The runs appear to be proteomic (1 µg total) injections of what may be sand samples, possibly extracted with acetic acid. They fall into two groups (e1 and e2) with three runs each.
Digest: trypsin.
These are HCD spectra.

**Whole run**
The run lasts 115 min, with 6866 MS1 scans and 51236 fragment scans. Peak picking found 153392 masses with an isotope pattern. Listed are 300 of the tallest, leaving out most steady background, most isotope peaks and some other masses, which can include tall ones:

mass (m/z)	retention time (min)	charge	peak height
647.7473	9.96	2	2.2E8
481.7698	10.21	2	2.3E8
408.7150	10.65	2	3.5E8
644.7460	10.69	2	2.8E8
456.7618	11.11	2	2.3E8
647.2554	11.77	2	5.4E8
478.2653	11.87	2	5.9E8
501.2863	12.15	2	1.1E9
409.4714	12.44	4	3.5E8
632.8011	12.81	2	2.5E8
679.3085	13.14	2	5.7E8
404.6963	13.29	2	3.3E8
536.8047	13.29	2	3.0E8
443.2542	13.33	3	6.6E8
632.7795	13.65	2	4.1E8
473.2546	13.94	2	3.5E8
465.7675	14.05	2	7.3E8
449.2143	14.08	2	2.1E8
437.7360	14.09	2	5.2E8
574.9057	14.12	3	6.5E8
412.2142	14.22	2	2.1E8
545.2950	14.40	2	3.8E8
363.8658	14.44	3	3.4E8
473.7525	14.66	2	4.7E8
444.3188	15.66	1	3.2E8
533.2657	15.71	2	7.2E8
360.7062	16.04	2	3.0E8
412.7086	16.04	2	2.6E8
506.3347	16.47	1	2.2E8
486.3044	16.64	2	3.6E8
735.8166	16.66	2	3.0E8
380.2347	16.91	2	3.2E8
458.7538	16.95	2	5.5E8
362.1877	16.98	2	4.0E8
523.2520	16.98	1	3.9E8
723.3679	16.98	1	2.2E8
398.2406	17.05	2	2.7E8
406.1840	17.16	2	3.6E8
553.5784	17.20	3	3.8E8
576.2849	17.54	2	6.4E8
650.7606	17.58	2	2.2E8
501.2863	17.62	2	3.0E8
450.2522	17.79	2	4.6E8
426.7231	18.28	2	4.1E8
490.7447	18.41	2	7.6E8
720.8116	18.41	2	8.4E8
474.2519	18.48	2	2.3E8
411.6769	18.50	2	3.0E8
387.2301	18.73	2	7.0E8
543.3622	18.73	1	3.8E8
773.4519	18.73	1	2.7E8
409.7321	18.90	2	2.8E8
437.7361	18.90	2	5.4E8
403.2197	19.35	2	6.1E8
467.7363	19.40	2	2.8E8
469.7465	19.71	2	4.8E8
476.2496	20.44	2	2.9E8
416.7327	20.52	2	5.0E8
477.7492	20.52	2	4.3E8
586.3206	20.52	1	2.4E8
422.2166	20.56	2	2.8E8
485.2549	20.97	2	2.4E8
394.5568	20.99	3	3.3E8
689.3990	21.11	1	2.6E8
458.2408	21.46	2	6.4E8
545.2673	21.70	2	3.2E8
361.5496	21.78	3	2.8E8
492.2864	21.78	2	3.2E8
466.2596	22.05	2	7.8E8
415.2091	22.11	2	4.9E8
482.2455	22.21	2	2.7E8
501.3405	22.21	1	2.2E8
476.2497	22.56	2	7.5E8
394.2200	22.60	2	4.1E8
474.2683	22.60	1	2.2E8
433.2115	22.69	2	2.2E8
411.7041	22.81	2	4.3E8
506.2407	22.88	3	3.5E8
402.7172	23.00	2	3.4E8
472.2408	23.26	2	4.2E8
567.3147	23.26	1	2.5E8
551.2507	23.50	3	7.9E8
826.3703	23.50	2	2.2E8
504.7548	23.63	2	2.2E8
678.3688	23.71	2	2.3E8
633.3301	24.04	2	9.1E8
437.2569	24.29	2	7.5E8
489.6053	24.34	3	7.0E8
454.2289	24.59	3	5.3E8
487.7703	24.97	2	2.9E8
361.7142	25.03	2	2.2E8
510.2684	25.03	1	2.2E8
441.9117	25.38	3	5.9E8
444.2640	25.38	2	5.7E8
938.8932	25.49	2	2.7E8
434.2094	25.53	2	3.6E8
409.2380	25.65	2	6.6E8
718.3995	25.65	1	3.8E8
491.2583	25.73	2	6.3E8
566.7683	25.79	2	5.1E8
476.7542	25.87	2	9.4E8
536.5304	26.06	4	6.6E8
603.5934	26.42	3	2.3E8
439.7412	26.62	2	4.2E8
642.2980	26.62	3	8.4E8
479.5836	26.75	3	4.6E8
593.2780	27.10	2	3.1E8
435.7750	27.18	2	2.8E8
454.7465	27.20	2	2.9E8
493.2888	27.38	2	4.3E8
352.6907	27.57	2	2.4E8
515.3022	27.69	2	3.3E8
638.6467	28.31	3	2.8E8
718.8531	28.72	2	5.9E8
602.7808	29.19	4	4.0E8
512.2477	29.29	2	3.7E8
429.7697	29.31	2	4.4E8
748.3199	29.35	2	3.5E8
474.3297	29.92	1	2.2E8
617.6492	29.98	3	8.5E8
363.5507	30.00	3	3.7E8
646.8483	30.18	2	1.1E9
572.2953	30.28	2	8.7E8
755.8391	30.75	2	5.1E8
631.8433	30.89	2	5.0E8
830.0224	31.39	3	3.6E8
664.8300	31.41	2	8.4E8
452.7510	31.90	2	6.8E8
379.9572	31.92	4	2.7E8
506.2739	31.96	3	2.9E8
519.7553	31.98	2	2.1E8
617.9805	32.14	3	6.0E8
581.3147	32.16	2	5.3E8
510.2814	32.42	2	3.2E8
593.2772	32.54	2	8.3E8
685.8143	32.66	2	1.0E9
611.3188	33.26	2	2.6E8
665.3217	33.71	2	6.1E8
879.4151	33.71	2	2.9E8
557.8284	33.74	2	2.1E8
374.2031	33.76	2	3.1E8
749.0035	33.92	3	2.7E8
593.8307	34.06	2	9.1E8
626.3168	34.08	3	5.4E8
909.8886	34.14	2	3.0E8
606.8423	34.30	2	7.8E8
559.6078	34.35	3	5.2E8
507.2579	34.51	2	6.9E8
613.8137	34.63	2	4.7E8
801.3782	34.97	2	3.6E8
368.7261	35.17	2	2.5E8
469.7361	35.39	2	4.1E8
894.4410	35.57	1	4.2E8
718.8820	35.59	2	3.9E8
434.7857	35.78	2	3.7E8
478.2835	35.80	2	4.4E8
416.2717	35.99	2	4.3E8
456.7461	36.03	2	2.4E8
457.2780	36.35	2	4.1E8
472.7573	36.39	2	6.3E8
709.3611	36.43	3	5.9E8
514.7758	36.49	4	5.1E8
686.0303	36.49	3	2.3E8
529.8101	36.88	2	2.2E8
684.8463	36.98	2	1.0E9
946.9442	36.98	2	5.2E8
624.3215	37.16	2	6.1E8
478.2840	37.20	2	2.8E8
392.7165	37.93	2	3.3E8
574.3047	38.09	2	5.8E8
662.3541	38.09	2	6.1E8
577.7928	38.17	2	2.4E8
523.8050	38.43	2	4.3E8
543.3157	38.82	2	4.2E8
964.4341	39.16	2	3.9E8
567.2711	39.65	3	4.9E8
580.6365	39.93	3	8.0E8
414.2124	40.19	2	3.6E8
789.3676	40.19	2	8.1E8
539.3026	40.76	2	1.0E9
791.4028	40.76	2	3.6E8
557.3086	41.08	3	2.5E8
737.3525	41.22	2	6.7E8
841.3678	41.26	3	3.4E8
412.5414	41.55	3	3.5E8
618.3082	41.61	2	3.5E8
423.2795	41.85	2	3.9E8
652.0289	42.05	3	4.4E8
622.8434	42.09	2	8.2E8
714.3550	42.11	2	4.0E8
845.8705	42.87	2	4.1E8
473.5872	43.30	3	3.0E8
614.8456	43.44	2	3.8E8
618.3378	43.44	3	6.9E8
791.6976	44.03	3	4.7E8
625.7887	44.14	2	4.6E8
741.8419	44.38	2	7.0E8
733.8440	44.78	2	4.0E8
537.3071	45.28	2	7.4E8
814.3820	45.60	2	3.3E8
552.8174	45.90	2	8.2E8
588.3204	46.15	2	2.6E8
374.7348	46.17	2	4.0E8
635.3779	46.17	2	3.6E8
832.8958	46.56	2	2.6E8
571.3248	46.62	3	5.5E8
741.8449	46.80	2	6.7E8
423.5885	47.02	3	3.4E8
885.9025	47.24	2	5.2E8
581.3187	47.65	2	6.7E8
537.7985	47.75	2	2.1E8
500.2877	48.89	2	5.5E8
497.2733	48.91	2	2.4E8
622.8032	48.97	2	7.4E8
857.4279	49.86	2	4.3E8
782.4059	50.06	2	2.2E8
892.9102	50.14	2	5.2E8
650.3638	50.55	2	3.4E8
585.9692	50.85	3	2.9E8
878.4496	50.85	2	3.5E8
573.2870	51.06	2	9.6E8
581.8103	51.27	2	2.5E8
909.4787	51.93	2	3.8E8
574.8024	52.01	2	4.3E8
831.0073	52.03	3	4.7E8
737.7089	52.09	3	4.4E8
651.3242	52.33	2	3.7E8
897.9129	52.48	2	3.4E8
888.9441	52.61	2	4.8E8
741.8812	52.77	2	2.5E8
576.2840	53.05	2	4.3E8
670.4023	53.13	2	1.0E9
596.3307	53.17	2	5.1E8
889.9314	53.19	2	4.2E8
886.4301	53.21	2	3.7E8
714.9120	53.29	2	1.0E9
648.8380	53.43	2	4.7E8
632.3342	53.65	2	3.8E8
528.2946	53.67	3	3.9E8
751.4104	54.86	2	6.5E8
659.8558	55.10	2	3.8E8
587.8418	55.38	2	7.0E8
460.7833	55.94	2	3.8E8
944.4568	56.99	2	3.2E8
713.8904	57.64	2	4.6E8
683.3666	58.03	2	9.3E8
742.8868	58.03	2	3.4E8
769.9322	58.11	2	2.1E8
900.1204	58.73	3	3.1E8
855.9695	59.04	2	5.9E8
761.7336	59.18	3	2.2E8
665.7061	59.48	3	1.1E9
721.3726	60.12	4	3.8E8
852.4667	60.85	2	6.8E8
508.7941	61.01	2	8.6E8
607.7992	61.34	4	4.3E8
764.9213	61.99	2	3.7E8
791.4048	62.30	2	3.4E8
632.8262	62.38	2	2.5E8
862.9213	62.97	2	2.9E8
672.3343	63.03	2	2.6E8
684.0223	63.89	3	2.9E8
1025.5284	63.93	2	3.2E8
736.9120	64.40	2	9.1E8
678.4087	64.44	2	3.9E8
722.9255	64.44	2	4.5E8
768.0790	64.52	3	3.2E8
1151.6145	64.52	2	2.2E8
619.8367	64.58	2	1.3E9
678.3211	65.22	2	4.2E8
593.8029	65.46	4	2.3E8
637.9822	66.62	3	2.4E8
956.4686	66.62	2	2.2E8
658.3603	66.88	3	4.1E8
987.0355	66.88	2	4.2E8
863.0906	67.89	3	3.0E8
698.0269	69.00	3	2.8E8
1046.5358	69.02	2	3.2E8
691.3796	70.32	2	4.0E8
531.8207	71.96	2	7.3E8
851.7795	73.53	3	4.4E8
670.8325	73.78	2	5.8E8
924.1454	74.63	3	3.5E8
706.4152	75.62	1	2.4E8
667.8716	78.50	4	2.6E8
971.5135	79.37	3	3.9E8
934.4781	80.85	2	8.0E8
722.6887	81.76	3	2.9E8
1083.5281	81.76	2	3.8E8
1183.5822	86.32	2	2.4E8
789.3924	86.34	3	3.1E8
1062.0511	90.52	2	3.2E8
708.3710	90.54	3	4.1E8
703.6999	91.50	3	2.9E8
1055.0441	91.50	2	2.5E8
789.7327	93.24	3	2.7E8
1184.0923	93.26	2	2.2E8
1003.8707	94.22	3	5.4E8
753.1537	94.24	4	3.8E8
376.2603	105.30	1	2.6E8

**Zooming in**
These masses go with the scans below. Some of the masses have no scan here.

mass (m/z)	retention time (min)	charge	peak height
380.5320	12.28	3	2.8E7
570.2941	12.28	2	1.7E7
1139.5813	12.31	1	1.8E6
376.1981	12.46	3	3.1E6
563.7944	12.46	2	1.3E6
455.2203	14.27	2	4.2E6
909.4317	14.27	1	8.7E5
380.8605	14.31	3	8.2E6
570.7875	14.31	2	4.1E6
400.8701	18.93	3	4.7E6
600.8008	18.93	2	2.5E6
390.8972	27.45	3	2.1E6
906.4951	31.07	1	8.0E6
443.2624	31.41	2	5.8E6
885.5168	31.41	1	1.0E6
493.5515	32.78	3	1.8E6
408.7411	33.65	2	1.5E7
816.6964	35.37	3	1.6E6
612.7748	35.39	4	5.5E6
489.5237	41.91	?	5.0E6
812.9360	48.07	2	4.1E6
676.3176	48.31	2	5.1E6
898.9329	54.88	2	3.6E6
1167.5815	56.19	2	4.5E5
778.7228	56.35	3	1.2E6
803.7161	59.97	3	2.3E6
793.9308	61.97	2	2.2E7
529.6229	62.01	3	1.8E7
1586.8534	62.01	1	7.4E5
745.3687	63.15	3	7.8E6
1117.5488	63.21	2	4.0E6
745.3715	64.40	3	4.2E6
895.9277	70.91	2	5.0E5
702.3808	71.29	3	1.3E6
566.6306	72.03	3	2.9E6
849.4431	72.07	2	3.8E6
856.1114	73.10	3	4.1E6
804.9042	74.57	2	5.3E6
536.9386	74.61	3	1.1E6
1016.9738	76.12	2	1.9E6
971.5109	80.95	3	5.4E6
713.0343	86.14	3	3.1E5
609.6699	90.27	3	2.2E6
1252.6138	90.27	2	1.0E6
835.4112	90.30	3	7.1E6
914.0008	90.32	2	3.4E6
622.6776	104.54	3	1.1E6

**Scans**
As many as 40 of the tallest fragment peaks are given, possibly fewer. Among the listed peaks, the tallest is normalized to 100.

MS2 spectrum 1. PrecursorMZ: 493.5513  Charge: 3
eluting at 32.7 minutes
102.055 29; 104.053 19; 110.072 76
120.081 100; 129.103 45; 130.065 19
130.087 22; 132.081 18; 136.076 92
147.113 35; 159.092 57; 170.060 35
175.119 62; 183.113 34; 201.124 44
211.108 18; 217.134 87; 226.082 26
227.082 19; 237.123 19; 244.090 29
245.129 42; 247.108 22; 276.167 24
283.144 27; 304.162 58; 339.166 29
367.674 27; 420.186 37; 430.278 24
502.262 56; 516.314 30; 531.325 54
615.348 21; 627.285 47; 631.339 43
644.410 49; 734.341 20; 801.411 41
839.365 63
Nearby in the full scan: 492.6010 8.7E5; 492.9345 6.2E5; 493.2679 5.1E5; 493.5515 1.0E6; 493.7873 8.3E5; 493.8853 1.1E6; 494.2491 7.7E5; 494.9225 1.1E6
Annotated peaks: y1 +R (175.119), y2 +E (304.162), y5 +AHD (627.285), y7 +PD (839.365), y7^2 (420.186), b2 +PF (245.129), a2 (217.134), imm E (102.055), imm M (104.053), imm H (110.072), imm F (120.081), imm Y (136.076)
Top hit: PFYTMPDAHDER [likely, 80%]; else something else [long shot, 20%]

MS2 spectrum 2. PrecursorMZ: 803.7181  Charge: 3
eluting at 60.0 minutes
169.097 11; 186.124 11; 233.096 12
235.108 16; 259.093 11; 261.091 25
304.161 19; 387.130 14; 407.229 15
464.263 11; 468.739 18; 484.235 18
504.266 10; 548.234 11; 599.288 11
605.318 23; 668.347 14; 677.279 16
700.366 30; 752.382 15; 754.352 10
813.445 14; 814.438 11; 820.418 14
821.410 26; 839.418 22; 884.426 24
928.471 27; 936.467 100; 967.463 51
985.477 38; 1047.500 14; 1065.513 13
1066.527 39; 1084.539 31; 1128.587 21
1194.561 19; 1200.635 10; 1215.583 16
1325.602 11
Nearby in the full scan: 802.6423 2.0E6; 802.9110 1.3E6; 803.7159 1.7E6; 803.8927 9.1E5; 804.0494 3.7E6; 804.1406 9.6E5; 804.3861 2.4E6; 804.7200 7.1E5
Annotated peaks: y4 (504.266), y5 +T (605.318), y6 +F (752.382), y7 +S (839.418), y8 +P (936.467), y8^2 (468.739), y9 +E (1065.513), y10 +E (1194.561), y11 +M (1325.602), b4 (464.263), b6 +GF (668.347), b8 +SE (884.426), b9 +T (985.477), b10 +V (1084.539), b11 +M (1215.583), y7-H2O (821.410), y9-H2O (1047.500), y13-H2O^2 (754.352), b9-H2O (967.463), b9-H2O^2 (484.235), b10-H2O (1066.527), b11-H2O^2 (599.288), a2 (186.124), internal ME-CO (233.096), internal FS (235.108), internal EE (259.093), internal ME (261.091), internal PSFTD (548.234), internal PSFTDE (677.279)
Top hit: NVLHGFSETVMEEPSFTDEIK [near certain, 99%]

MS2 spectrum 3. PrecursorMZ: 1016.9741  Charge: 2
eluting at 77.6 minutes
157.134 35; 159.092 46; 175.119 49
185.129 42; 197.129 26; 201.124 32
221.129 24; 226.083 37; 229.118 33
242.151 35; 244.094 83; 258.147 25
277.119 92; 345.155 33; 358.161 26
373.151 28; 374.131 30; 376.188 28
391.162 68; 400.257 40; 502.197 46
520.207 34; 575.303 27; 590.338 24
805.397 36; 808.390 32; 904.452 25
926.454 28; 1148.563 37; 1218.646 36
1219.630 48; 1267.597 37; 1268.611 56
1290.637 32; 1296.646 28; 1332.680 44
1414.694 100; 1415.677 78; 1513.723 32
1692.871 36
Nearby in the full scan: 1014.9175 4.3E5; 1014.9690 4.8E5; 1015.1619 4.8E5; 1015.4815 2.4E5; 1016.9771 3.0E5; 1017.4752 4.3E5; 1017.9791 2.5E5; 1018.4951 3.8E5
Annotated peaks: y5 (575.303), y7 +TE (805.397), y11 (1267.597), y12 +F (1414.694), y13 +V (1513.723), b2 +EN (244.094), b3 +F (391.162), b4 +E (520.207), y2-NH3 (201.124), b2-H2O (226.083), b3-H2O (373.151), b3-NH3 (374.131), b4-H2O (502.197), internal EDI (358.161), internal FEV (376.188), y11 iso1 (1268.611)
Top hit: ENFEVFDFSLTEEDIAK [very likely, 90%]

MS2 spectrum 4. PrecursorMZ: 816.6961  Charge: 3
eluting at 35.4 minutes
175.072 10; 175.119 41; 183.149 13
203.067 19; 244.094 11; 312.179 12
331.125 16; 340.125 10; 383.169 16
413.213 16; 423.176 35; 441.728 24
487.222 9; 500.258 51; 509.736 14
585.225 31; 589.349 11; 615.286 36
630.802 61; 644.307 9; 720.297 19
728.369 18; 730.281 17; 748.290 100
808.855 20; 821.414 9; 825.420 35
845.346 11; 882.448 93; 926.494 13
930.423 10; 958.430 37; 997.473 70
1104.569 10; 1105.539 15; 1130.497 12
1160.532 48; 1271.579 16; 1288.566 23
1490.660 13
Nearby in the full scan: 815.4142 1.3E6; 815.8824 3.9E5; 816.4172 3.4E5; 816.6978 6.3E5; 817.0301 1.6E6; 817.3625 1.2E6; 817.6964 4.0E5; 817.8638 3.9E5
Annotated peaks: y1 +R (175.119), y2 +H (312.179), y4 +ST (500.258), y5 +D (615.286), y6 +L (728.369), y7 +P (825.420), y7^2 (413.213), y8 +G (882.448), y8^2 (441.728), y9 +D (997.473), y10 +Y (1160.532), y13 +SDQ (1490.660), b2 +SS (175.072), b4 +AH (383.169), b6 +SD (585.225), b7 +Y (748.290), b8 +P (845.346), b8^2 (423.176), b9 +I (958.430), y11-NH3 (1271.579), b7-H2O (730.281), a7 (720.297), internal SD (203.067), internal DQ (244.094), internal SDQ (331.125), internal HSD (340.125)
Top hit: SSAHSDYPISDQYDGPLDSTHR [near certain, 99%]

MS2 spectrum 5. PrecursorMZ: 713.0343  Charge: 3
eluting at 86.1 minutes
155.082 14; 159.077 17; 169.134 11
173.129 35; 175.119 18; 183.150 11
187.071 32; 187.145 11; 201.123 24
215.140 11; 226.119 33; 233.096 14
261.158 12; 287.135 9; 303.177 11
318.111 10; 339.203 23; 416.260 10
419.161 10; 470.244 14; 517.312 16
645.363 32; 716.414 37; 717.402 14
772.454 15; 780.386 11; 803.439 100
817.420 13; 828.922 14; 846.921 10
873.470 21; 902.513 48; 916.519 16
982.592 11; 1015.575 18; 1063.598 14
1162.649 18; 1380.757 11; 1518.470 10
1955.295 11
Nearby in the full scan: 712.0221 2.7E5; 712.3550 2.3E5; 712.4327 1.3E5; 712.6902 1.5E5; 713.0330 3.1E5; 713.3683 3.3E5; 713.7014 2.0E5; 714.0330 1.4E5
Annotated peaks: y1 +R (175.119), y2 +Q (303.177), y3 +I (416.260), y4 +T (517.312), y5 +Q (645.363), y6 +A (716.414), y7 +S (803.439), y8 +V (902.513), y9 +L (1015.575), y10 +F (1162.649), y12 +MS (1380.757), b2 +GE (187.071), b3 +M (318.111), b4 +T (419.161), a2 (159.077), internal PG (155.082), internal TI-CO (187.145), internal TI (215.140), internal PGA (226.119), internal MT (233.096), internal SAQ (287.135), internal PGAL (339.203), internal PGALM (470.244)
Top hit: GEMTPGALMSFLVSAQTIQR [near certain, 99%]

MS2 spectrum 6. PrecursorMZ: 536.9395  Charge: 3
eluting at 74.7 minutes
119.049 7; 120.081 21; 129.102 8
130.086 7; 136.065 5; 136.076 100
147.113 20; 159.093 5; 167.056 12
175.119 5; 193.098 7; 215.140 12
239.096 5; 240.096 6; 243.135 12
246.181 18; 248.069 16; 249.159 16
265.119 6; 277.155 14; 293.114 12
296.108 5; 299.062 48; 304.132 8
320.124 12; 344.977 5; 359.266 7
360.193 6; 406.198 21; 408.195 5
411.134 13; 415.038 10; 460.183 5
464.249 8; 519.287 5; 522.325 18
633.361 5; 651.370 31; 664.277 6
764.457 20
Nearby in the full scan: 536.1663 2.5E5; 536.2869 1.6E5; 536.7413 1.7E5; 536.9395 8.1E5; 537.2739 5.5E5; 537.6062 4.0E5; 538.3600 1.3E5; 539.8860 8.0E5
Annotated peaks: y1 +K (147.113), y2 +V (246.181), y3 +L (359.266), y4 +Y (522.325), y5 +E (651.370), y6 +L (764.457), b2 +SC[+57.0215] (248.069), b3 +Y (411.134), y1-H2O (129.102), y1-NH3 (130.086), y5-H2O (633.361), b6-H2O (664.277), internal LT (215.140), internal LE (243.135), internal YL-CO (249.159), internal EY-CO (265.119), internal YL (277.155), internal EY (293.114), internal YLE (406.198), imm Y (136.076)
Top hit: SC[+57.0215]YLTGYLEYLVK [near certain, 99%]

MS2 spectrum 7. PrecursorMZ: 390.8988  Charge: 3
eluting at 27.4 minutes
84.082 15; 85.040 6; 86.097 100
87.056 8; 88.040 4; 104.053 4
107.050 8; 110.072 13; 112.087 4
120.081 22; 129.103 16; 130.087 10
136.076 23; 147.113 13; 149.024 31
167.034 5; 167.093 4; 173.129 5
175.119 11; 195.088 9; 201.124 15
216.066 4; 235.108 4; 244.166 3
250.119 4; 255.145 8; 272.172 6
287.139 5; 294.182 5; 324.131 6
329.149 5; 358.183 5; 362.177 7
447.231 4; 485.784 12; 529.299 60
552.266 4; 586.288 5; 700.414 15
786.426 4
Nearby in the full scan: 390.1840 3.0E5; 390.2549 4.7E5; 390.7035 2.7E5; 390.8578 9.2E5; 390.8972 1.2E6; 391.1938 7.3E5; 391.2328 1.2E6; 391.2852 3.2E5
Annotated peaks: y1 +R (175.119), y2 +P (272.172), y6 (700.414), y8^2 +NR (485.784), y9^2 +S (529.299), b2 +LS (201.124), b7 (786.426), y2-NH3 (255.145), a2 (173.129), internal SNR (358.183), imm L/I (86.097), imm N (87.056), imm R-NH3 (112.087), imm F (120.081)
Top hit: LSNRPAFLPR [near certain, 99%]

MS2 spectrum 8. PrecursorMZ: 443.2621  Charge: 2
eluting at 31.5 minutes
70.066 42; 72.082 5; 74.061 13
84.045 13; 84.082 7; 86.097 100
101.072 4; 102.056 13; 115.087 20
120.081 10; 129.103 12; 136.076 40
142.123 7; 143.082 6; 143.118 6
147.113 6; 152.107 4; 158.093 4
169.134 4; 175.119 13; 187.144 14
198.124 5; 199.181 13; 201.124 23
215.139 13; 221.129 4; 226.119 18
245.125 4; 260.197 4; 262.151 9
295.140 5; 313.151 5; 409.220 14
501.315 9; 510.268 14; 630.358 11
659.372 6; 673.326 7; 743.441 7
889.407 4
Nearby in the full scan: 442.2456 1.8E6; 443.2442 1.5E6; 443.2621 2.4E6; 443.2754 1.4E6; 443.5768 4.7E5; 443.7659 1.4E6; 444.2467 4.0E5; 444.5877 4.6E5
Annotated peaks: y1 +R (175.119), y4 +NVL (501.315), y5 +E (630.358), y6 +L (743.441), b2 +AA (143.082), y1-NH3 (158.093), a2 (115.087), imm V (72.082), imm E-H2O (84.045), imm L/I (86.097), imm E (102.056)
Top hit: AALENVLR [near certain, 99%]
Likely also present: LTPQSEYTFSR, 3+, precursor 443.56. Ions: b2 (215.139), y2 (262.151), y3 (409.220), y4 (510.268), y5 (673.326), y7 (889.407)

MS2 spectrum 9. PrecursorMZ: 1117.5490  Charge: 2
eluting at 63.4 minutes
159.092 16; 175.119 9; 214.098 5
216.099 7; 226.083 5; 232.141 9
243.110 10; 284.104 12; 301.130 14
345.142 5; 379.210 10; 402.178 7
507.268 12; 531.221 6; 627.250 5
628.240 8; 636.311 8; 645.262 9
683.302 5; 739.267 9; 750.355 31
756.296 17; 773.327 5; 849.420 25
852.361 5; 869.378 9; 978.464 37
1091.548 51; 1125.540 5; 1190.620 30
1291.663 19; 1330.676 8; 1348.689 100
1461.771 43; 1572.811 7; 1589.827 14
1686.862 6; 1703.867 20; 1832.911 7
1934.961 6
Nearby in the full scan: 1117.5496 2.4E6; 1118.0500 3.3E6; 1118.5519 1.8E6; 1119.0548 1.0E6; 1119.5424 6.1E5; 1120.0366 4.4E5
Annotated peaks: y1 +R (175.119), y2 +G (232.141), y3 +F (379.210), y4 +Q (507.268), y5 +E (636.311), y6 +N (750.355), y7 +V (849.420), y8 +E (978.464), y9 +I (1091.548), y10 +V (1190.620), y11 +T (1291.663), y12 +G (1348.689), y13 +L (1461.771), y14 +Q (1589.827), y15 +N (1703.867), y16 +E (1832.911), b2 +WN (301.130), b3 +T (402.178), b4 +E (531.221), b5 +N (645.262), b6 +Q (773.327), y12-H2O (1330.676), y14-NH3 (1572.811), y15-NH3 (1686.862), b2-NH3 (284.104), b5-H2O (627.250), b5-NH3 (628.240), b6-NH3 (756.296), b7-NH3 (869.378), b10-H2O (1125.540), internal NT (216.099), internal NQ (243.110), internal NTE (345.142), imm W (159.092)
Top hit: WNTENQLGTVIEVNEQFGR [near certain, 99%]

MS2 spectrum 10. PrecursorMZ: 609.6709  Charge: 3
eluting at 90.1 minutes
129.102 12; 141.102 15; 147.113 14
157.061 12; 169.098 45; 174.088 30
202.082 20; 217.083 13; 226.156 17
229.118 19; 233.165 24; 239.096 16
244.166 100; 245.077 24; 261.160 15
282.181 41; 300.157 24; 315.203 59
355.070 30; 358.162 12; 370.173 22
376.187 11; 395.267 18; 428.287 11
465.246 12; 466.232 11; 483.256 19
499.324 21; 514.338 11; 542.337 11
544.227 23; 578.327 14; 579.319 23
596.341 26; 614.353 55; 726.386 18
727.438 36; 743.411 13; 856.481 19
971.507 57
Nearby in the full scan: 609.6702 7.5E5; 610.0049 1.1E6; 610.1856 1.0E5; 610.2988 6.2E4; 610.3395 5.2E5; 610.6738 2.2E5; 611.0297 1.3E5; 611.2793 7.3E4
Annotated peaks: y1 +K (147.113), y2 +P (244.166), y3 +A (315.203), y4 +I (428.287), y5 +A (499.324), y6 +D (614.353), y7 +I (727.438), b2 +NS (202.082), b4 +PA (370.173), b5 +I (483.256), b6 +L (596.341), b7 +F (743.411), y1-H2O (129.102), y2-H2O (226.156), b5-H2O (465.246), b5-NH3 (466.232), b6-H2O (578.327), b6-NH3 (579.319), b7-NH3 (726.386), a2 (174.088), internal PA-CO (141.102), internal PA (169.098), internal DE-CO (217.083), internal ID (229.118), internal LF-CO (233.165), internal DE (245.077), internal LF (261.160), internal PAI (282.181), internal IDA (300.157), internal IDE (358.162), internal FID (376.187), internal PAIL (395.267), internal PAILF (542.337)
Top hit: NSPAILFIDEIDAIAPK [near certain, 99%]

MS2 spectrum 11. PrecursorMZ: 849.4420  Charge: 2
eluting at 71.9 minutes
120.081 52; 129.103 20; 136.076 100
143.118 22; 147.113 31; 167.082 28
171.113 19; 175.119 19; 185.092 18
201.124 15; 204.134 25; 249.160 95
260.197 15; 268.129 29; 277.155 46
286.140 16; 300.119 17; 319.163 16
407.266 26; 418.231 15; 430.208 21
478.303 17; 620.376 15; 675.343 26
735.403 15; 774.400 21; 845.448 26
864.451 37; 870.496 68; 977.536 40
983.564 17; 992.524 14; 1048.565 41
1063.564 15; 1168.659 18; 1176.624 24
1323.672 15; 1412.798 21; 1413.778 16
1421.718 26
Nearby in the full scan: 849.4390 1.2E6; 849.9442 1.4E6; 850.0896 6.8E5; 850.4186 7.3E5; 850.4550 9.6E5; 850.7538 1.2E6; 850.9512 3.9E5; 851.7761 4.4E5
Annotated peaks: y1 +K (147.113), y2 +I (260.197), y3 +F (407.266), y4 +A (478.303), y6 +AA (620.376), y7 +D (735.403), y8 +E (864.451), y9 +I (977.536), y10 +A (1048.565), y11 +Q (1176.624), y14 +SSA (1421.718), b2 +YL (277.155), y1-H2O (129.103), a2 (249.160), internal LS (201.124), imm F (120.081), imm Y (136.076)
Top hit: YLSSAQAIEDAAAFIK [near certain, 99%]

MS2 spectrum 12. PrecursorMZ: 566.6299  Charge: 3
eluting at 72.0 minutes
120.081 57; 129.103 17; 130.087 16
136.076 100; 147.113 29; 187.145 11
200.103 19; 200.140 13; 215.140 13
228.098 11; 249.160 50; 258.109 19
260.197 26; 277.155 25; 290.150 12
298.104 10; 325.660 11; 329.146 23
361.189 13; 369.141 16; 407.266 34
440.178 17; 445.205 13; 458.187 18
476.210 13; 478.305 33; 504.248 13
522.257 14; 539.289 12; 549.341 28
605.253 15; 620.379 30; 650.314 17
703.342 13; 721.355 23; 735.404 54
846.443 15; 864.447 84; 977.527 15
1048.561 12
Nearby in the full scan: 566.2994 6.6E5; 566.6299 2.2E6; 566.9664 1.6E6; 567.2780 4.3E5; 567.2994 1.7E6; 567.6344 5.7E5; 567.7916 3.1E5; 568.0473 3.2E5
Same neutral mass as scan 11, at another charge and at about the same time. Shared peaks include scan 11's y2, y3, y4, y6, y7, y8, y9 and y10.
Annotated peaks: y1 +K (147.113), y2 +I (260.197), y3 +F (407.266), y4 +A (478.305), y5 +A (549.341), y6 +A (620.379), y7 +D (735.404), y8 +E (864.447), y9 +I (977.527), y10 +A (1048.561), b2 +YL (277.155), b5 +SSA (522.257), b6 +Q (650.314), b7 +A (721.355), y1-H2O (129.103), y1-NH3 (130.087), y8-H2O (846.443), b5-H2O (504.248), b7-H2O (703.342), a2 (249.160), internal AQ (200.103), internal DAA (258.109), internal AAF (290.150), internal DAAA (329.146), internal AAAF (361.189), imm F (120.081), imm Y (136.076)
Top hit: YLSSAQAIEDAAAFIK [near certain, 99%]

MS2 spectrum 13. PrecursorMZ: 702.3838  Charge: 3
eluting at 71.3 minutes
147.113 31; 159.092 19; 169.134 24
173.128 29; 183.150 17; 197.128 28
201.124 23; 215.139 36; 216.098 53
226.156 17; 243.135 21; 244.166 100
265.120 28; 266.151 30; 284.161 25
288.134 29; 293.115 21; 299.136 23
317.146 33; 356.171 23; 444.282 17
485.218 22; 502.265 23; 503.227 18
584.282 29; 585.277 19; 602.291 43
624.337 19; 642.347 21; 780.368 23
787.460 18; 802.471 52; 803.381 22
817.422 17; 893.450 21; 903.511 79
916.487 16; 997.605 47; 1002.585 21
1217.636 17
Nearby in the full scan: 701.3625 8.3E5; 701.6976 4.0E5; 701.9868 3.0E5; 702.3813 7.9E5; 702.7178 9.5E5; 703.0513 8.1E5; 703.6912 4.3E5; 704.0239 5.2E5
Annotated peaks: y1 +K (147.113), y2 +P (244.166), y4 +TV (444.282), y8 (802.471), y9 +T (903.511), y10 +V (1002.585), b2 +TN (216.098), b3 +T (317.146), b4 +W (503.227), b5 +V (602.291), y2-H2O (226.156), b3-H2O (299.136), b4-H2O (485.218), b5-H2O (584.282), internal VP-CO (169.134), internal VT-CO (173.128), internal VP (197.128), internal VT (201.124), internal IT (215.139), internal PVS-H2O (266.151), internal PVS (284.161), internal TW (288.134), internal PVSAF (502.265), imm W (159.092)
Top hit: TNTWVPVSAFVTGTSITVPK [near certain, 99%]

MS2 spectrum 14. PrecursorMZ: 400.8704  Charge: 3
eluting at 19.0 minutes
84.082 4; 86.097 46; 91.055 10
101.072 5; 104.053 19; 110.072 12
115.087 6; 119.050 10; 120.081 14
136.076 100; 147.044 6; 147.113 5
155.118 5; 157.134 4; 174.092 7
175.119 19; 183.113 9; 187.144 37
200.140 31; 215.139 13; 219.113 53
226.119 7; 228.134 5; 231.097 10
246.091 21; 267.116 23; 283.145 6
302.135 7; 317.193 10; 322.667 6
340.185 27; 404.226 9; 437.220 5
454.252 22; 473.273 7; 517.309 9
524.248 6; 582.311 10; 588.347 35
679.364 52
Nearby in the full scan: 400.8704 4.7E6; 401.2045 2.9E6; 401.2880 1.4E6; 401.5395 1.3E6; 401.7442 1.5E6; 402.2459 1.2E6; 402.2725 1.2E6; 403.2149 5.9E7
Annotated peaks: y1 +R (175.119), y3 +AA (317.193), y4 +H (454.252), y5 +Q (582.311), y6 +P (679.364), y6^2 (340.185), y5-NH3^2 (283.145), a2 (267.116), internal NL-CO (200.140), internal PQ (226.119), internal NL (228.134), internal MN (246.091), imm L/I (86.097), imm Q (101.072), imm M (104.053), imm H (110.072), imm Y (136.076)
Top hit: YMNLPQHAAR [near certain, 99%]

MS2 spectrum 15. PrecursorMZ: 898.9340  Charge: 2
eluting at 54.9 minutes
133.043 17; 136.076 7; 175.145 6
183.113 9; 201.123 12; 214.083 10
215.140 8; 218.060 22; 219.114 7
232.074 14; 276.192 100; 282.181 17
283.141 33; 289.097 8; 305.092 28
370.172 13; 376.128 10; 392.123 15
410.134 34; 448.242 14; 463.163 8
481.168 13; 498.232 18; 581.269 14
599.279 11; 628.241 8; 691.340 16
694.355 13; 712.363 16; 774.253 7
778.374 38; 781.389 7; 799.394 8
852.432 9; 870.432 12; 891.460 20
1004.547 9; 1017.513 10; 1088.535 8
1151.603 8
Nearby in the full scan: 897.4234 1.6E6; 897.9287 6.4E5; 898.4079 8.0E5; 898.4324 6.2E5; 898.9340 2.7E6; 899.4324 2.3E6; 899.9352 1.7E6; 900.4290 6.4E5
Annotated peaks: y4 (410.134), y5 +A (481.168), y6 +F (628.241), b2 +IS (201.123), y4-H2O (392.123), y5-H2O (463.163), b2-H2O (183.113), b3-H2O (282.181), b12-H2O (1151.603), imm C(cam) (133.043)
Top hit: ISVPGQSQTLSAFAC[+57.0215]GSS [toss-up, 60%]; else something else [toss-up, 40%]

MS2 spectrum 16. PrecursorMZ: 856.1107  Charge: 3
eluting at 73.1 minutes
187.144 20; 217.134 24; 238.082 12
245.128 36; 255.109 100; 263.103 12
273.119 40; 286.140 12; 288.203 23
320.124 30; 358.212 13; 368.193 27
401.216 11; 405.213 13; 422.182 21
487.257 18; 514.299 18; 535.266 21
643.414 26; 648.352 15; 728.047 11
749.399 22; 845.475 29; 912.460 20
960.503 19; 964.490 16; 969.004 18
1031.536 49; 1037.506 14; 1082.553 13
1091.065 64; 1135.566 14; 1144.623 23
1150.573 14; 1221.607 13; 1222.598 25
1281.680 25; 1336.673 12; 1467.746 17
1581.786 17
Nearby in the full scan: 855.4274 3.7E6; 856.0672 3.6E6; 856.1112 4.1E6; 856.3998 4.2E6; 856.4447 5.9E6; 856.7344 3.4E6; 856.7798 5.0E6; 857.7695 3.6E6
Annotated peaks: y2 +IR (288.203), y5 +LIE (643.414), y7 +SD (845.475), y8 +D (960.503), y9 +A (1031.536), y10 +I (1144.623), y11 +H (1281.680), y13 +GE (1467.746), y14 +N (1581.786), y16^2 +EL (912.460), y17^2 +I (969.004), y19^2 +PF (1091.065), b3 +NGT (273.119), b3-H2O (255.109), b4-H2O (368.193), b10-NH3 (1082.553), a3 (245.128), internal LPF (358.212), internal PFIE (487.257)
Top hit: NGTLPFIELNGEHIADSDLIEIR [near certain, 99%]

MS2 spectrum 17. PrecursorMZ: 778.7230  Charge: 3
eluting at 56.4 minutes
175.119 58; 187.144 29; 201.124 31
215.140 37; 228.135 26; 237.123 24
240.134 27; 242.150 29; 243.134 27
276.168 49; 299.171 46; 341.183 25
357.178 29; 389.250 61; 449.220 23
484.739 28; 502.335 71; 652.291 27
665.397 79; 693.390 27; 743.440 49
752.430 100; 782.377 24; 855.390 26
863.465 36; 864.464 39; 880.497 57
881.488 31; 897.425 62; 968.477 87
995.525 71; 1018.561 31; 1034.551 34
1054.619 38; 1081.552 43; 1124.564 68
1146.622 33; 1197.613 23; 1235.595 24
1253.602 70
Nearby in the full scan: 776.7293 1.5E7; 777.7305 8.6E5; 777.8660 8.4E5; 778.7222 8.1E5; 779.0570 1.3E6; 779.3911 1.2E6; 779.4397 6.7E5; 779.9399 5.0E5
Annotated peaks: y1 +R (175.119), y2 +T (276.168), y3 +I (389.250), y4 +I (502.335), y5 +Y (665.397), y6 +S (752.430), y7 +Q (880.497), y8 +D (995.525), y9 +E (1124.564), y10 +E (1253.602), b8 (897.425), b9 +A (968.477), b10 +L (1081.552), y7-NH3 (863.465), y10-H2O (1235.595), internal IT-CO (187.144), internal IT (215.140), internal LE (243.134), y7-NH3 iso1 (864.464)
Top hit: LPLESQNDALEEDQSYIITR [near certain, 99%]

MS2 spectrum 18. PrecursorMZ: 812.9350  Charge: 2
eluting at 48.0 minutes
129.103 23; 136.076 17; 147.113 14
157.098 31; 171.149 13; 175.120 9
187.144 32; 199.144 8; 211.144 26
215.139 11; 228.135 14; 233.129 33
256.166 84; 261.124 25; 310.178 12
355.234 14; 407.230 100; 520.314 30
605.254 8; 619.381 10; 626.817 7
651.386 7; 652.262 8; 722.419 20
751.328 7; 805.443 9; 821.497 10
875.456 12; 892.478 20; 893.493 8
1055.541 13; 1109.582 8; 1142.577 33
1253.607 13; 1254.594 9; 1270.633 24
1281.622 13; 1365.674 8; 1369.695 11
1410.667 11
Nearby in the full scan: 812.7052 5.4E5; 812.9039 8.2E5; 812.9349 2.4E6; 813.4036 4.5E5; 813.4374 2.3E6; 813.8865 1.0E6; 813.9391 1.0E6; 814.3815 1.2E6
Annotated peaks: y1 +K (147.113), y2 +Y (310.178), y3 +P (407.230), y4 +L (520.314), y5 +V (619.381), y7 +AD (805.443), y8 +S (892.478), y9 +Y (1055.541), y10 +S (1142.577), y11 +Q (1270.633), y12 +V (1369.695), b2 +GV (157.098), b3 +V (256.166), b4 +V (355.234), y8-NH3 (875.456), y11-NH3 (1253.607), y11-H2O^2 (626.817), a2 (129.103), internal VV-CO (171.149), internal VV (199.144), internal LP (211.144), internal VQ (228.135), internal PY-CO (233.129), internal PY (261.124), imm Y (136.076)
Top hit: GVVVQSYSADVLPYK [near certain, 99%]

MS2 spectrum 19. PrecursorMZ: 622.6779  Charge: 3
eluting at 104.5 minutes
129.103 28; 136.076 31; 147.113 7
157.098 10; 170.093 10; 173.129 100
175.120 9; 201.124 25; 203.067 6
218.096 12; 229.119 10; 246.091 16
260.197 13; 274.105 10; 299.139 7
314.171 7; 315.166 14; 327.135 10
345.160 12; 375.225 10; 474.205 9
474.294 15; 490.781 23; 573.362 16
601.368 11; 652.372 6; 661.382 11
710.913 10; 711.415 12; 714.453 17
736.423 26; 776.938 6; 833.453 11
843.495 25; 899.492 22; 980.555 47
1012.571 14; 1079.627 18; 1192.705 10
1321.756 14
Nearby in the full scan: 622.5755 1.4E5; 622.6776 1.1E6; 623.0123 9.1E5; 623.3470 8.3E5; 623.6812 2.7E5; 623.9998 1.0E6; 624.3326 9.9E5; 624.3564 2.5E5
Annotated peaks: y1 +R (175.120), y5 (601.368), y6 +L (714.453), y7 +E (843.495), y8 +H (980.555), y8^2 (490.781), y9 +V (1079.627), y10 +L (1192.705), y11 +E (1321.756), y11^2 (661.382), y12^2 +V (710.913), y14^2 +NM (833.453), b2 +SI (201.124), b3 +N (315.166), y11-H2O^2 (652.372), a2 (173.129), internal NM-CO (218.096), internal VE (229.119), internal NM (246.091), internal ELA (314.171), internal NMV (345.160), internal NMVE (474.205), y12^2 iso1 (711.415)
Top hit: SINMVELVHELAELLR [near certain, 99%]

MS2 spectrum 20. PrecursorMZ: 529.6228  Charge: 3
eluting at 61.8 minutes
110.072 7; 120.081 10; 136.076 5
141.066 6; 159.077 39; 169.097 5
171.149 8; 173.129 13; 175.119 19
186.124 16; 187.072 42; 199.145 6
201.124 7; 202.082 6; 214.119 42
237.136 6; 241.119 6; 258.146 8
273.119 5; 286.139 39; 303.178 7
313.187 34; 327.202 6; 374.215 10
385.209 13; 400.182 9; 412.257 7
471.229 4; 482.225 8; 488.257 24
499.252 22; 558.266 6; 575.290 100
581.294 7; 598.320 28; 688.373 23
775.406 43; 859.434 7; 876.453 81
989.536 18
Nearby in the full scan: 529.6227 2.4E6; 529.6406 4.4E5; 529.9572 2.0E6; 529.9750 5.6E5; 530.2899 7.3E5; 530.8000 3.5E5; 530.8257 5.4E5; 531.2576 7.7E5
Annotated peaks: y1 +R (175.119), y2 +Q (303.178), y3 +A (374.215), y4 +N (488.257), y5 +S (575.290), y6 +I (688.373), y7 +S (775.406), y8 +T (876.453), y9 +I (989.536), b2 +DA (187.072), b3 +V (286.139), b4 +V (385.209), b5 +N (499.252), b6 +V (598.320), y4-NH3 (471.229), y5-NH3 (558.266), y8-NH3 (859.434), b5-NH3 (482.225), b6-NH3 (581.294), a2 (159.077), a3 (258.146), internal VV-CO (171.149), internal SI-CO (173.129), internal VN-CO (186.124), internal VV (199.145), internal SI (201.124), internal SN (202.082), internal VN (214.119), internal SNA (273.119), internal VVN (313.187), internal NVI (327.202), internal VVNV (412.257)
Top hit: DAVVNVITSISNAQR [near certain, 99%]

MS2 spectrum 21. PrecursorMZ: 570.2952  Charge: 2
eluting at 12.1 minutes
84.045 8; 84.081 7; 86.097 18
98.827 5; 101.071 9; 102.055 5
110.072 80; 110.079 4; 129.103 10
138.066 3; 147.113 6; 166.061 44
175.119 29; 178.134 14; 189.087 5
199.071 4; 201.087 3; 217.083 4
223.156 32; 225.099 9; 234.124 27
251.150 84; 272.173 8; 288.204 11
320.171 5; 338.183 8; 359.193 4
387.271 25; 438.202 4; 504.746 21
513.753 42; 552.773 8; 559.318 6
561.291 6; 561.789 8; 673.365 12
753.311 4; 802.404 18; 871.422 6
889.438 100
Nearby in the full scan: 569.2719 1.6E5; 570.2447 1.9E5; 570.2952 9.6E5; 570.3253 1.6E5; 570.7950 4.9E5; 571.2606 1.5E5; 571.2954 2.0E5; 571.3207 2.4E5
Annotated peaks: y1 +R (175.119), y3 +LV (387.271), y5 +GD (559.318), y6 +N (673.365), y7 +E (802.404), y8 +S (889.438), y9^2 +H (513.753), b2 +LH (251.150), b3 +S (338.183), b7 (753.311), y8-H2O (871.422), y9-H2O^2 (504.746), b3-H2O (320.171), a2 (223.156), precursor-H2O^2 (561.291), internal SE-CO (189.087), internal SE-H2O (199.071), internal SE (217.083), internal HS (225.099), imm E-H2O (84.045), imm L/I (86.097), imm E (102.055), imm H (110.072), precursor-H2O^2 iso1 (561.789)
Top hit: LHSENGDLVR [near certain, 99%]

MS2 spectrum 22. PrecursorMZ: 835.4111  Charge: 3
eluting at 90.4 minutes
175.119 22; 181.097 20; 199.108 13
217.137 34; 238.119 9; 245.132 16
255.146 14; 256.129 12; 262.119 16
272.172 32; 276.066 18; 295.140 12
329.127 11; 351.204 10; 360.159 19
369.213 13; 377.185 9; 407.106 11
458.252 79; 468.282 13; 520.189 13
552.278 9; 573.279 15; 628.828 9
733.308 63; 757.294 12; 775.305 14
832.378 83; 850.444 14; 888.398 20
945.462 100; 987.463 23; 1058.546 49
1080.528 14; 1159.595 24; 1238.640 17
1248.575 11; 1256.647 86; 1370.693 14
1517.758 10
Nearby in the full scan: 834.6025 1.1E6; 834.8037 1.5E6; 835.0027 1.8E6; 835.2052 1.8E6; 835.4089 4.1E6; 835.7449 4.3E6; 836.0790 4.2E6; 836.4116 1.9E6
Annotated peaks: y1 +R (175.119), y2 +P (272.172), y3 +W (458.252), y4 +D (573.279), y5 +C[+57.0215] (733.308), y6 +V (832.378), y7 +L (945.462), y8 +I (1058.546), y9 +T (1159.595), y10 +P (1256.647), y10^2 (628.828), y11 +N (1370.693), y12 +F (1517.758), b2 +IM (245.132), b3 +D (360.159), b4 +C[+57.0215] (520.189), b7 +PAS (775.305), b8 +L (888.398), b9 +V (987.463), b11 +FN (1248.575), y2-NH3 (255.146), y10-H2O (1238.640), b7-H2O (757.294), a2 (217.137), internal PT-H2O (181.097), internal PT (199.108), internal PAS-H2O (238.119), internal PAS (256.129), internal FN (262.119), internal DC[+57.0215] (276.066), internal C[+57.0215]PA (329.127), internal PASL (369.213), internal MDC[+57.0215] (407.106), internal PASLV (468.282)
Top hit: IMDC[+57.0215]PASLVFNPTILVC[+57.0215]DWPR [near certain, 99%]

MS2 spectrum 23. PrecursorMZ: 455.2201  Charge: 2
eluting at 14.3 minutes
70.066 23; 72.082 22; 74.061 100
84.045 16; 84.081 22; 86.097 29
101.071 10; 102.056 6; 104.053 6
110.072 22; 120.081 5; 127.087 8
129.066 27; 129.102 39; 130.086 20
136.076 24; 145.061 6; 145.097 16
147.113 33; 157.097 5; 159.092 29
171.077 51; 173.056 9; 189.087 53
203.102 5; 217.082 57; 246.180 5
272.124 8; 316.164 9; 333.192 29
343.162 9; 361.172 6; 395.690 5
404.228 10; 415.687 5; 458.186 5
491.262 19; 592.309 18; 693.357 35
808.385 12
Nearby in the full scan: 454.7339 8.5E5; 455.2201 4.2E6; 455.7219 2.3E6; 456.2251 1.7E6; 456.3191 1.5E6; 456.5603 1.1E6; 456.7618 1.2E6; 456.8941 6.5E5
Annotated peaks: y1 +K (147.113), y2 +W (333.192), y3 +A (404.228), y4 +S (491.262), y5 +T (592.309), y6 +T (693.357), y7 +D (808.385), b2 +TD (217.082), y1-H2O (129.102), y1-NH3 (130.086), y2-NH3 (316.164), y7-H2O^2 (395.690), a1 (74.061), a2 (189.087), internal TT (203.102), internal TTSA (361.172), imm K-NH3 (84.081), imm W (159.092)
Top hit: TDTTSAWK [near certain, 99%]

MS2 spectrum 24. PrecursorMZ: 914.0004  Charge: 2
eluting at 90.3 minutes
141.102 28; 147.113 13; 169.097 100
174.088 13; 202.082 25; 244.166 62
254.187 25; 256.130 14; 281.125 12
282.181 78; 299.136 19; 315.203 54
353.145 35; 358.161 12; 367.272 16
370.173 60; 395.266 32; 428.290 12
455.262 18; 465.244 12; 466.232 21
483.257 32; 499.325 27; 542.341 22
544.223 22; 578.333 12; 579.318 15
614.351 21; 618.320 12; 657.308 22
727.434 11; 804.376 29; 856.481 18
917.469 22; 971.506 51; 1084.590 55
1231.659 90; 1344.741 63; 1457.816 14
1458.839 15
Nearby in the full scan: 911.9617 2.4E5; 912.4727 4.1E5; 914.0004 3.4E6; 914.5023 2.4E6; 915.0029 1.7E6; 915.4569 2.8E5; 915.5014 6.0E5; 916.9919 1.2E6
Same neutral mass as scan 10, in a different charge state and at about the same time. The peaks in common include that scan's b5, y1, y2, y3, y4, y5, y6 and y7.
Annotated peaks: y1 +K (147.113), y2 +P (244.166), y3 +A (315.203), y4 +I (428.290), y5 +A (499.325), y6 +D (614.351), y7 +I (727.434), y10 +IDE (1084.590), y11 +F (1231.659), y12 +L (1344.741), y13 +I (1457.816), b2 +NS (202.082), b3 +P (299.136), b4 +A (370.173), b5 +I (483.257), b3-H2O (281.125), b4-NH3 (353.145), b5-H2O (465.244), b5-NH3 (466.232), b6-H2O (578.333), b6-NH3 (579.318), a2 (174.088), a5 (455.262), internal PA-CO (141.102), internal PA (169.097), internal SPA (256.130), internal PAI (282.181), internal IDE (358.161), internal PAIL (395.266)
Top hit: NSPAILFIDEIDAIAPK [near certain, 99%]

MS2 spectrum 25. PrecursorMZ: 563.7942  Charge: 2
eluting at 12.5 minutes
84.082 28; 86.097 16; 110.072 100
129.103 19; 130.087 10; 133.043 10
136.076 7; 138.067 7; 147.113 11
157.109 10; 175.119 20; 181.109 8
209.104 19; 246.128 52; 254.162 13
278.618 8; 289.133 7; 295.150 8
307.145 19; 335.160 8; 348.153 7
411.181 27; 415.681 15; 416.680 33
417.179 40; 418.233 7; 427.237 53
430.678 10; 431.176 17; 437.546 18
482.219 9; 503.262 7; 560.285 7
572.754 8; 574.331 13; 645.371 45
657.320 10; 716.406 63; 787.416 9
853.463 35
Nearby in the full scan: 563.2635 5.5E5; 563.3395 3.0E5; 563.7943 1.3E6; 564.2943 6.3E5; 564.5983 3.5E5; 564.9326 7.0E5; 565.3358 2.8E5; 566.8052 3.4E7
Annotated peaks: y1 +R (175.119), y5 (574.331), y6 +A (645.371), y7 +A (716.406), y8 +H (853.463), y8^2 (427.237), b3 +C[+57.0215]IH (411.181), b4 +A (482.219), y1-H2O (157.109), y8-H2O^2 (418.233), a1 (133.043), a2 (246.128), internal HA-CO (181.109), internal HA (209.104), imm L/I (86.097), imm H (110.072)
Top hit: C[+57.0215]IHAAATNLR [near certain, 99%]

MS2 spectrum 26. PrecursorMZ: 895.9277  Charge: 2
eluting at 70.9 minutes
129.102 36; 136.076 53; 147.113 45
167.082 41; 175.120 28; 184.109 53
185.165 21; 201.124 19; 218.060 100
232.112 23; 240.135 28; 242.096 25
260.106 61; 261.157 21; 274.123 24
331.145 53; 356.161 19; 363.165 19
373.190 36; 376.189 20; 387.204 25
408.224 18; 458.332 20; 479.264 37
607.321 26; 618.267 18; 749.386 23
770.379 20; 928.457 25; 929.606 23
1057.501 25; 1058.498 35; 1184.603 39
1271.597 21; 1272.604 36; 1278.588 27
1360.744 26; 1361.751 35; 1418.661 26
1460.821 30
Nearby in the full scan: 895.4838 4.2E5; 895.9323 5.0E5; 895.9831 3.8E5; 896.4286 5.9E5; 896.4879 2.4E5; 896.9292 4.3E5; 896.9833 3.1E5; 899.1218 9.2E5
Annotated peaks: y1 +K (147.113), y2 +N (261.157), y3 +F (408.224), y4 +A (479.264), y5 +Q (607.321), y6 +Y (770.379), y8 +SA (928.457), y9 +E (1057.501), y11 +DV (1271.597), y12 +F (1418.661), b2 +QM (260.106), b3 +I (373.190), y1-H2O (129.102), b2-H2O (242.096), b3-NH3 (356.161), b5-NH3 (618.267), a2 (232.112), internal AYQ (363.165), internal IFD (376.189), imm Y (136.076)
Top hit: QMIFDVESAYQAFNK [near certain, 99%]
Likely also present: GC[+57.0215]IVDANMSALSLVIVK, 2+, precursor 895.48. Ions: b2 (218.060), b3 (331.145), y4 (458.332), y9 (929.606), y13 (1360.744)

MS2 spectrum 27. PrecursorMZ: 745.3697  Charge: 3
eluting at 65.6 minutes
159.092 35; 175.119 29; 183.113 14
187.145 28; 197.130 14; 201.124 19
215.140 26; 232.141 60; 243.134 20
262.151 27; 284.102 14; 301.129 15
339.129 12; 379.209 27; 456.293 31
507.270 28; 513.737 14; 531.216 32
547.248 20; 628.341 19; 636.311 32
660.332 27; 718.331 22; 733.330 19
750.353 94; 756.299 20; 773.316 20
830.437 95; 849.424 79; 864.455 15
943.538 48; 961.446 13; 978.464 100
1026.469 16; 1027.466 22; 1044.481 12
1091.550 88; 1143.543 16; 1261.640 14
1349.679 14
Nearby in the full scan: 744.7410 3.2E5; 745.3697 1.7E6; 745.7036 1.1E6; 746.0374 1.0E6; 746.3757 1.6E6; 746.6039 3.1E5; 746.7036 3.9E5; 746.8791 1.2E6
The same neutral mass as scan 9, in a different charge state, but 2 min later. Shared peaks include scan 9's y2, y3, y4, y5, y6, y7, y8 and y9.
Annotated peaks: y1 +R (175.119), y2 +G (232.141), y3 +F (379.209), y4 +Q (507.270), y5 +E (636.311), y6 +N (750.353), y7 +V (849.424), y8 +E (978.464), y9 +I (1091.550), b2 +WN (301.129), b4 +TE (531.216), b6 +NQ (773.316), b9 +LGT (1044.481), b10 +V (1143.543), y6-NH3 (733.330), y8-NH3 (961.446), b2-NH3 (284.102), b6-NH3 (756.299), b9-H2O (1026.469), internal TV-H2O (183.113), internal TV (201.124), internal IE-CO (215.140), internal IE (243.134), imm W (159.092)
Top hit: WNTENQLGTVIEVNEQFGR [near certain, 99%]

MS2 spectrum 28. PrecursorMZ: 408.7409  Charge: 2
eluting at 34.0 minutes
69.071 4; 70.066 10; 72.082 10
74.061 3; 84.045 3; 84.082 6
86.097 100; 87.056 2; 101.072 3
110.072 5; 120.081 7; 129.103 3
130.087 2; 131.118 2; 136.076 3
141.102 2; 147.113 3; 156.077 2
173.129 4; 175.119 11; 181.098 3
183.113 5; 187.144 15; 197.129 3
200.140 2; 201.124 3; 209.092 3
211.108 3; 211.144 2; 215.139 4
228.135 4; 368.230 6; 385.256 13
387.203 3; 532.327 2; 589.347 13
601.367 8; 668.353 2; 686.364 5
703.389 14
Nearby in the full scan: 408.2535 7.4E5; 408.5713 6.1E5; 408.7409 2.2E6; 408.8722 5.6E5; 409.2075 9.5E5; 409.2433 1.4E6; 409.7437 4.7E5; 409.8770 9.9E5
Annotated peaks: y1 +R (175.119), y3 +PL (385.256), y4 +F (532.327), y5 +G (589.347), y6 +N (703.389), b2 +IN (228.135), y3-NH3 (368.230), y6-NH3 (686.364), b2-NH3 (211.108), a2 (200.140), internal PL (211.144), imm P (70.066), imm L/I (86.097), imm N (87.056), imm F (120.081)
Top hit: INGFPLR [near certain, 99%]

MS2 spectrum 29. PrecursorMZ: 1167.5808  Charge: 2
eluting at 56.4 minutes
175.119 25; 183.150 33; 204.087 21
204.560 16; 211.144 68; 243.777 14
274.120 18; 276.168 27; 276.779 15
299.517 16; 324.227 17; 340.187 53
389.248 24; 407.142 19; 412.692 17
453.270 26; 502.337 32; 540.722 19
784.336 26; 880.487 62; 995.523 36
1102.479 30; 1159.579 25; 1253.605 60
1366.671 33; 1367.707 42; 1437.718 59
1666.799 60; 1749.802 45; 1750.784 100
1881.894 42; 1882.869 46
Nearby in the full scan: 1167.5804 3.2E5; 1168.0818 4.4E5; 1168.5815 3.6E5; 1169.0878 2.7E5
The same neutral mass as scan 17, in a different charge state and at about the same time. The peaks in common include scan 17's y1, y2, y3, y4, y7, y8 and y10.
Annotated peaks: y1 +R (175.119), y2 +T (276.168), y3 +I (389.248), y4 +I (502.337), y7 +QSY (880.487), y8 +D (995.523), y10 +EE (1253.605), y11 +L (1366.671), y12 +A (1437.718), y14 +ND (1666.799), y16 +SQ (1881.894), b2 +LP (211.144), b3 +L (324.227), b4 +E (453.270), a2 (183.150), internal PLE (340.187)
Top hit: LPLESQNDALEEDQSYIITR [near certain, 99%]

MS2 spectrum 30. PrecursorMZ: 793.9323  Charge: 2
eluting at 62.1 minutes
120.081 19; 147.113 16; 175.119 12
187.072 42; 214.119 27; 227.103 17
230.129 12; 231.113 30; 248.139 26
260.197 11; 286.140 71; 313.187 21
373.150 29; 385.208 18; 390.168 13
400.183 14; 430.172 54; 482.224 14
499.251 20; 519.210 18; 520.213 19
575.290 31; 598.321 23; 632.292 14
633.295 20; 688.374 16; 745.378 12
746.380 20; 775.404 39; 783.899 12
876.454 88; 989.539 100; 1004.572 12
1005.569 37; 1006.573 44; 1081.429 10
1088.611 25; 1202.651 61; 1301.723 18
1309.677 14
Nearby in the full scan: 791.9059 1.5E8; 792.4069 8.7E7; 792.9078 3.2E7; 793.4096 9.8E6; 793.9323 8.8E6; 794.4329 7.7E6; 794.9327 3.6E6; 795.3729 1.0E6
Same neutral mass as scan 20, in a different charge state and at about the same time. The peaks in common include that scan's b5, b6, y1, y5, y6, y7, y8 and y9.
Annotated peaks: y1 +R (175.119), y5 (575.290), y6 +I (688.374), y7 +S (775.404), y8 +T (876.454), y9 +I (989.539), y10 +V (1088.611), y11 +N (1202.651), y12 +V (1301.723), b2 +DA (187.072), b3 +V (286.140), b4 +V (385.208), b5 +N (499.251), b6 +V (598.321), b5-NH3 (482.224), internal VN (214.119), internal VVN (313.187)
Top hit: DAVVNVITSISNAQR [near certain, 99%]

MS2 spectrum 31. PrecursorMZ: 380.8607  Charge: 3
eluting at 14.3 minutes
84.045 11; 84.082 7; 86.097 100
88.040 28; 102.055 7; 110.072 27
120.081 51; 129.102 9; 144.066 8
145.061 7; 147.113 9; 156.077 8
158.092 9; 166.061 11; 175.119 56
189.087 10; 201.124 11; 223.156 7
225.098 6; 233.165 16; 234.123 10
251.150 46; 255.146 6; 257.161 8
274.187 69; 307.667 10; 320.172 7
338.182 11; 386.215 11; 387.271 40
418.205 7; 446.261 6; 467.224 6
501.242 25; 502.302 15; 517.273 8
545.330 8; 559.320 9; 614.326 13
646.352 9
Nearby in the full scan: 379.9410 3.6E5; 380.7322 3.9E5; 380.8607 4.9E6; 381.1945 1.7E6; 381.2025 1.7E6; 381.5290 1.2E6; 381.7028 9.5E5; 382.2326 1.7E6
Compared with scan 21, the neutral mass is about 0.98 Da heavier. Recurring here: that scan's b2, b3, y1, y3 and y5.
Annotated peaks: y1 +R (175.119), y2 +V (274.187), y3 +L (387.271), y4 +D (502.302), y5 +G (559.320), b2 +LH (251.150), b3 +S (338.182), b4 +E (467.224), y1-NH3 (158.092), y2-NH3 (257.161), b3-H2O (320.172), a2 (223.156), internal HS (225.098), imm E-H2O (84.045), imm L/I (86.097), imm D (88.040), imm E (102.055), imm H (110.072)
Top hit: LHSEN[+0.9840]GDLVR [near certain, 98%]

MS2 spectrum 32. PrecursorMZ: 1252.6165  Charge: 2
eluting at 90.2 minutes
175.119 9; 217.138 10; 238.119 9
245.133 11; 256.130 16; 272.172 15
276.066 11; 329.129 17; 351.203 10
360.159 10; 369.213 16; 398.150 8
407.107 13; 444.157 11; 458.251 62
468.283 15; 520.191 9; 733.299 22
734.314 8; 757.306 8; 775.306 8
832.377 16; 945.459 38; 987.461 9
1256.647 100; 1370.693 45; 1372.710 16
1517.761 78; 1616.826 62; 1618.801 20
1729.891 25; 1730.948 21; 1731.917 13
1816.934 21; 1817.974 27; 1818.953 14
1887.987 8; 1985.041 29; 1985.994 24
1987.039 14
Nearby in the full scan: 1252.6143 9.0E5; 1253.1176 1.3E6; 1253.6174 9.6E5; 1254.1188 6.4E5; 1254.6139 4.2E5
Same neutral mass as scan 22, at another charge and at about the same time. Shared peaks include that scan's y2, y3, y5, y6, y7, y10, y11 and y12.
Annotated peaks: y1 +R (175.119), y2 +P (272.172), y3 +W (458.251), y5 +C[+57.0215]D (733.299), y6 +V (832.377), y7 +L (945.459), y10 +PTI (1256.647), y11 +N (1370.693), y12 +F (1517.761), y13 +V (1616.826), y14 +L (1729.891), y15 +S (1816.934), y16 +A (1887.987), y17 +P (1985.041), b2 +IM (245.133), b3 +D (360.159), b4 +C[+57.0215] (520.191), b7 +PAS (775.306), b9 +LV (987.461), b7-H2O (757.306), a2 (217.138), internal PAS-H2O (238.119), internal PAS (256.130), internal DC[+57.0215] (276.066), internal C[+57.0215]PA (329.129), internal PASL (369.213), internal MDC[+57.0215] (407.107), internal DC[+57.0215]PA (444.157), internal PASLV (468.283)
Top hit: IMDC[+57.0215]PASLVFNPTILVC[+57.0215]DWPR [near certain, 99%]

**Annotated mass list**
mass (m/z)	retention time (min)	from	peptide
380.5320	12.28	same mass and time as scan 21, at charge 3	LHSENGDLVR
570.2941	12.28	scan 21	LHSENGDLVR
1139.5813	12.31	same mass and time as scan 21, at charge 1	LHSENGDLVR
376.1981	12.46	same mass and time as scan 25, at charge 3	C[+57.0215]IHAAATNLR
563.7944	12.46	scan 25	C[+57.0215]IHAAATNLR
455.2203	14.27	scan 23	TDTTSAWK
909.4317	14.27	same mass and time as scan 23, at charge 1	TDTTSAWK
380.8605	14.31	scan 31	LHSEN[+0.9840]GDLVR
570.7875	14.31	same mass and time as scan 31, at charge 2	LHSEN[+0.9840]GDLVR
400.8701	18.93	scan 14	YMNLPQHAAR
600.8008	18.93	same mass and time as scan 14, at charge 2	YMNLPQHAAR
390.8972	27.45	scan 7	LSNRPAFLPR
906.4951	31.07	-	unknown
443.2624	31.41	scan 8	AALENVLR
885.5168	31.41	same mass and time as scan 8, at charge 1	AALENVLR
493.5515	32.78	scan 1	PFYTMPDAHDER (uncertain)
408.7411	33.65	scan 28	INGFPLR
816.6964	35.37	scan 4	SSAHSDYPISDQYDGPLDSTHR
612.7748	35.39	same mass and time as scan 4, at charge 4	SSAHSDYPISDQYDGPLDSTHR
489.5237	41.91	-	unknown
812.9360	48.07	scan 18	GVVVQSYSADVLPYK
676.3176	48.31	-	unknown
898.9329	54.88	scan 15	ISVPGQSQTLSAFAC[+57.0215]GSS (uncertain)
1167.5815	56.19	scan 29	LPLESQNDALEEDQSYIITR
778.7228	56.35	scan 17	LPLESQNDALEEDQSYIITR
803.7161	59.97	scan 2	NVLHGFSETVMEEPSFTDEIK
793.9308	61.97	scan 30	DAVVNVITSISNAQR
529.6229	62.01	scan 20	DAVVNVITSISNAQR
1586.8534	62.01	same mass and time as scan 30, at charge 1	DAVVNVITSISNAQR
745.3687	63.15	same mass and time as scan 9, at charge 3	WNTENQLGTVIEVNEQFGR
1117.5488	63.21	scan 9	WNTENQLGTVIEVNEQFGR
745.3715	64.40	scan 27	WNTENQLGTVIEVNEQFGR
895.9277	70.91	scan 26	QMIFDVESAYQAFNK
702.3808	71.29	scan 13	TNTWVPVSAFVTGTSITVPK
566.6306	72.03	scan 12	YLSSAQAIEDAAAFIK
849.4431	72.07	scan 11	YLSSAQAIEDAAAFIK
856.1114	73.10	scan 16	NGTLPFIELNGEHIADSDLIEIR
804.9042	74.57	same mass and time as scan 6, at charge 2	SC[+57.0215]YLTGYLEYLVK
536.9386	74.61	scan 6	SC[+57.0215]YLTGYLEYLVK
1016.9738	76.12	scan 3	ENFEVFDFSLTEEDIAK
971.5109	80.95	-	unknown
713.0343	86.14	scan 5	GEMTPGALMSFLVSAQTIQR
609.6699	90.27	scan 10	NSPAILFIDEIDAIAPK
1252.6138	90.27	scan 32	IMDC[+57.0215]PASLVFNPTILVC[+57.0215]DWPR
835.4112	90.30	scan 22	IMDC[+57.0215]PASLVFNPTILVC[+57.0215]DWPR
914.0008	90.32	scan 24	NSPAILFIDEIDAIAPK
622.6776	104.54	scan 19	SINMVELVHELAELLR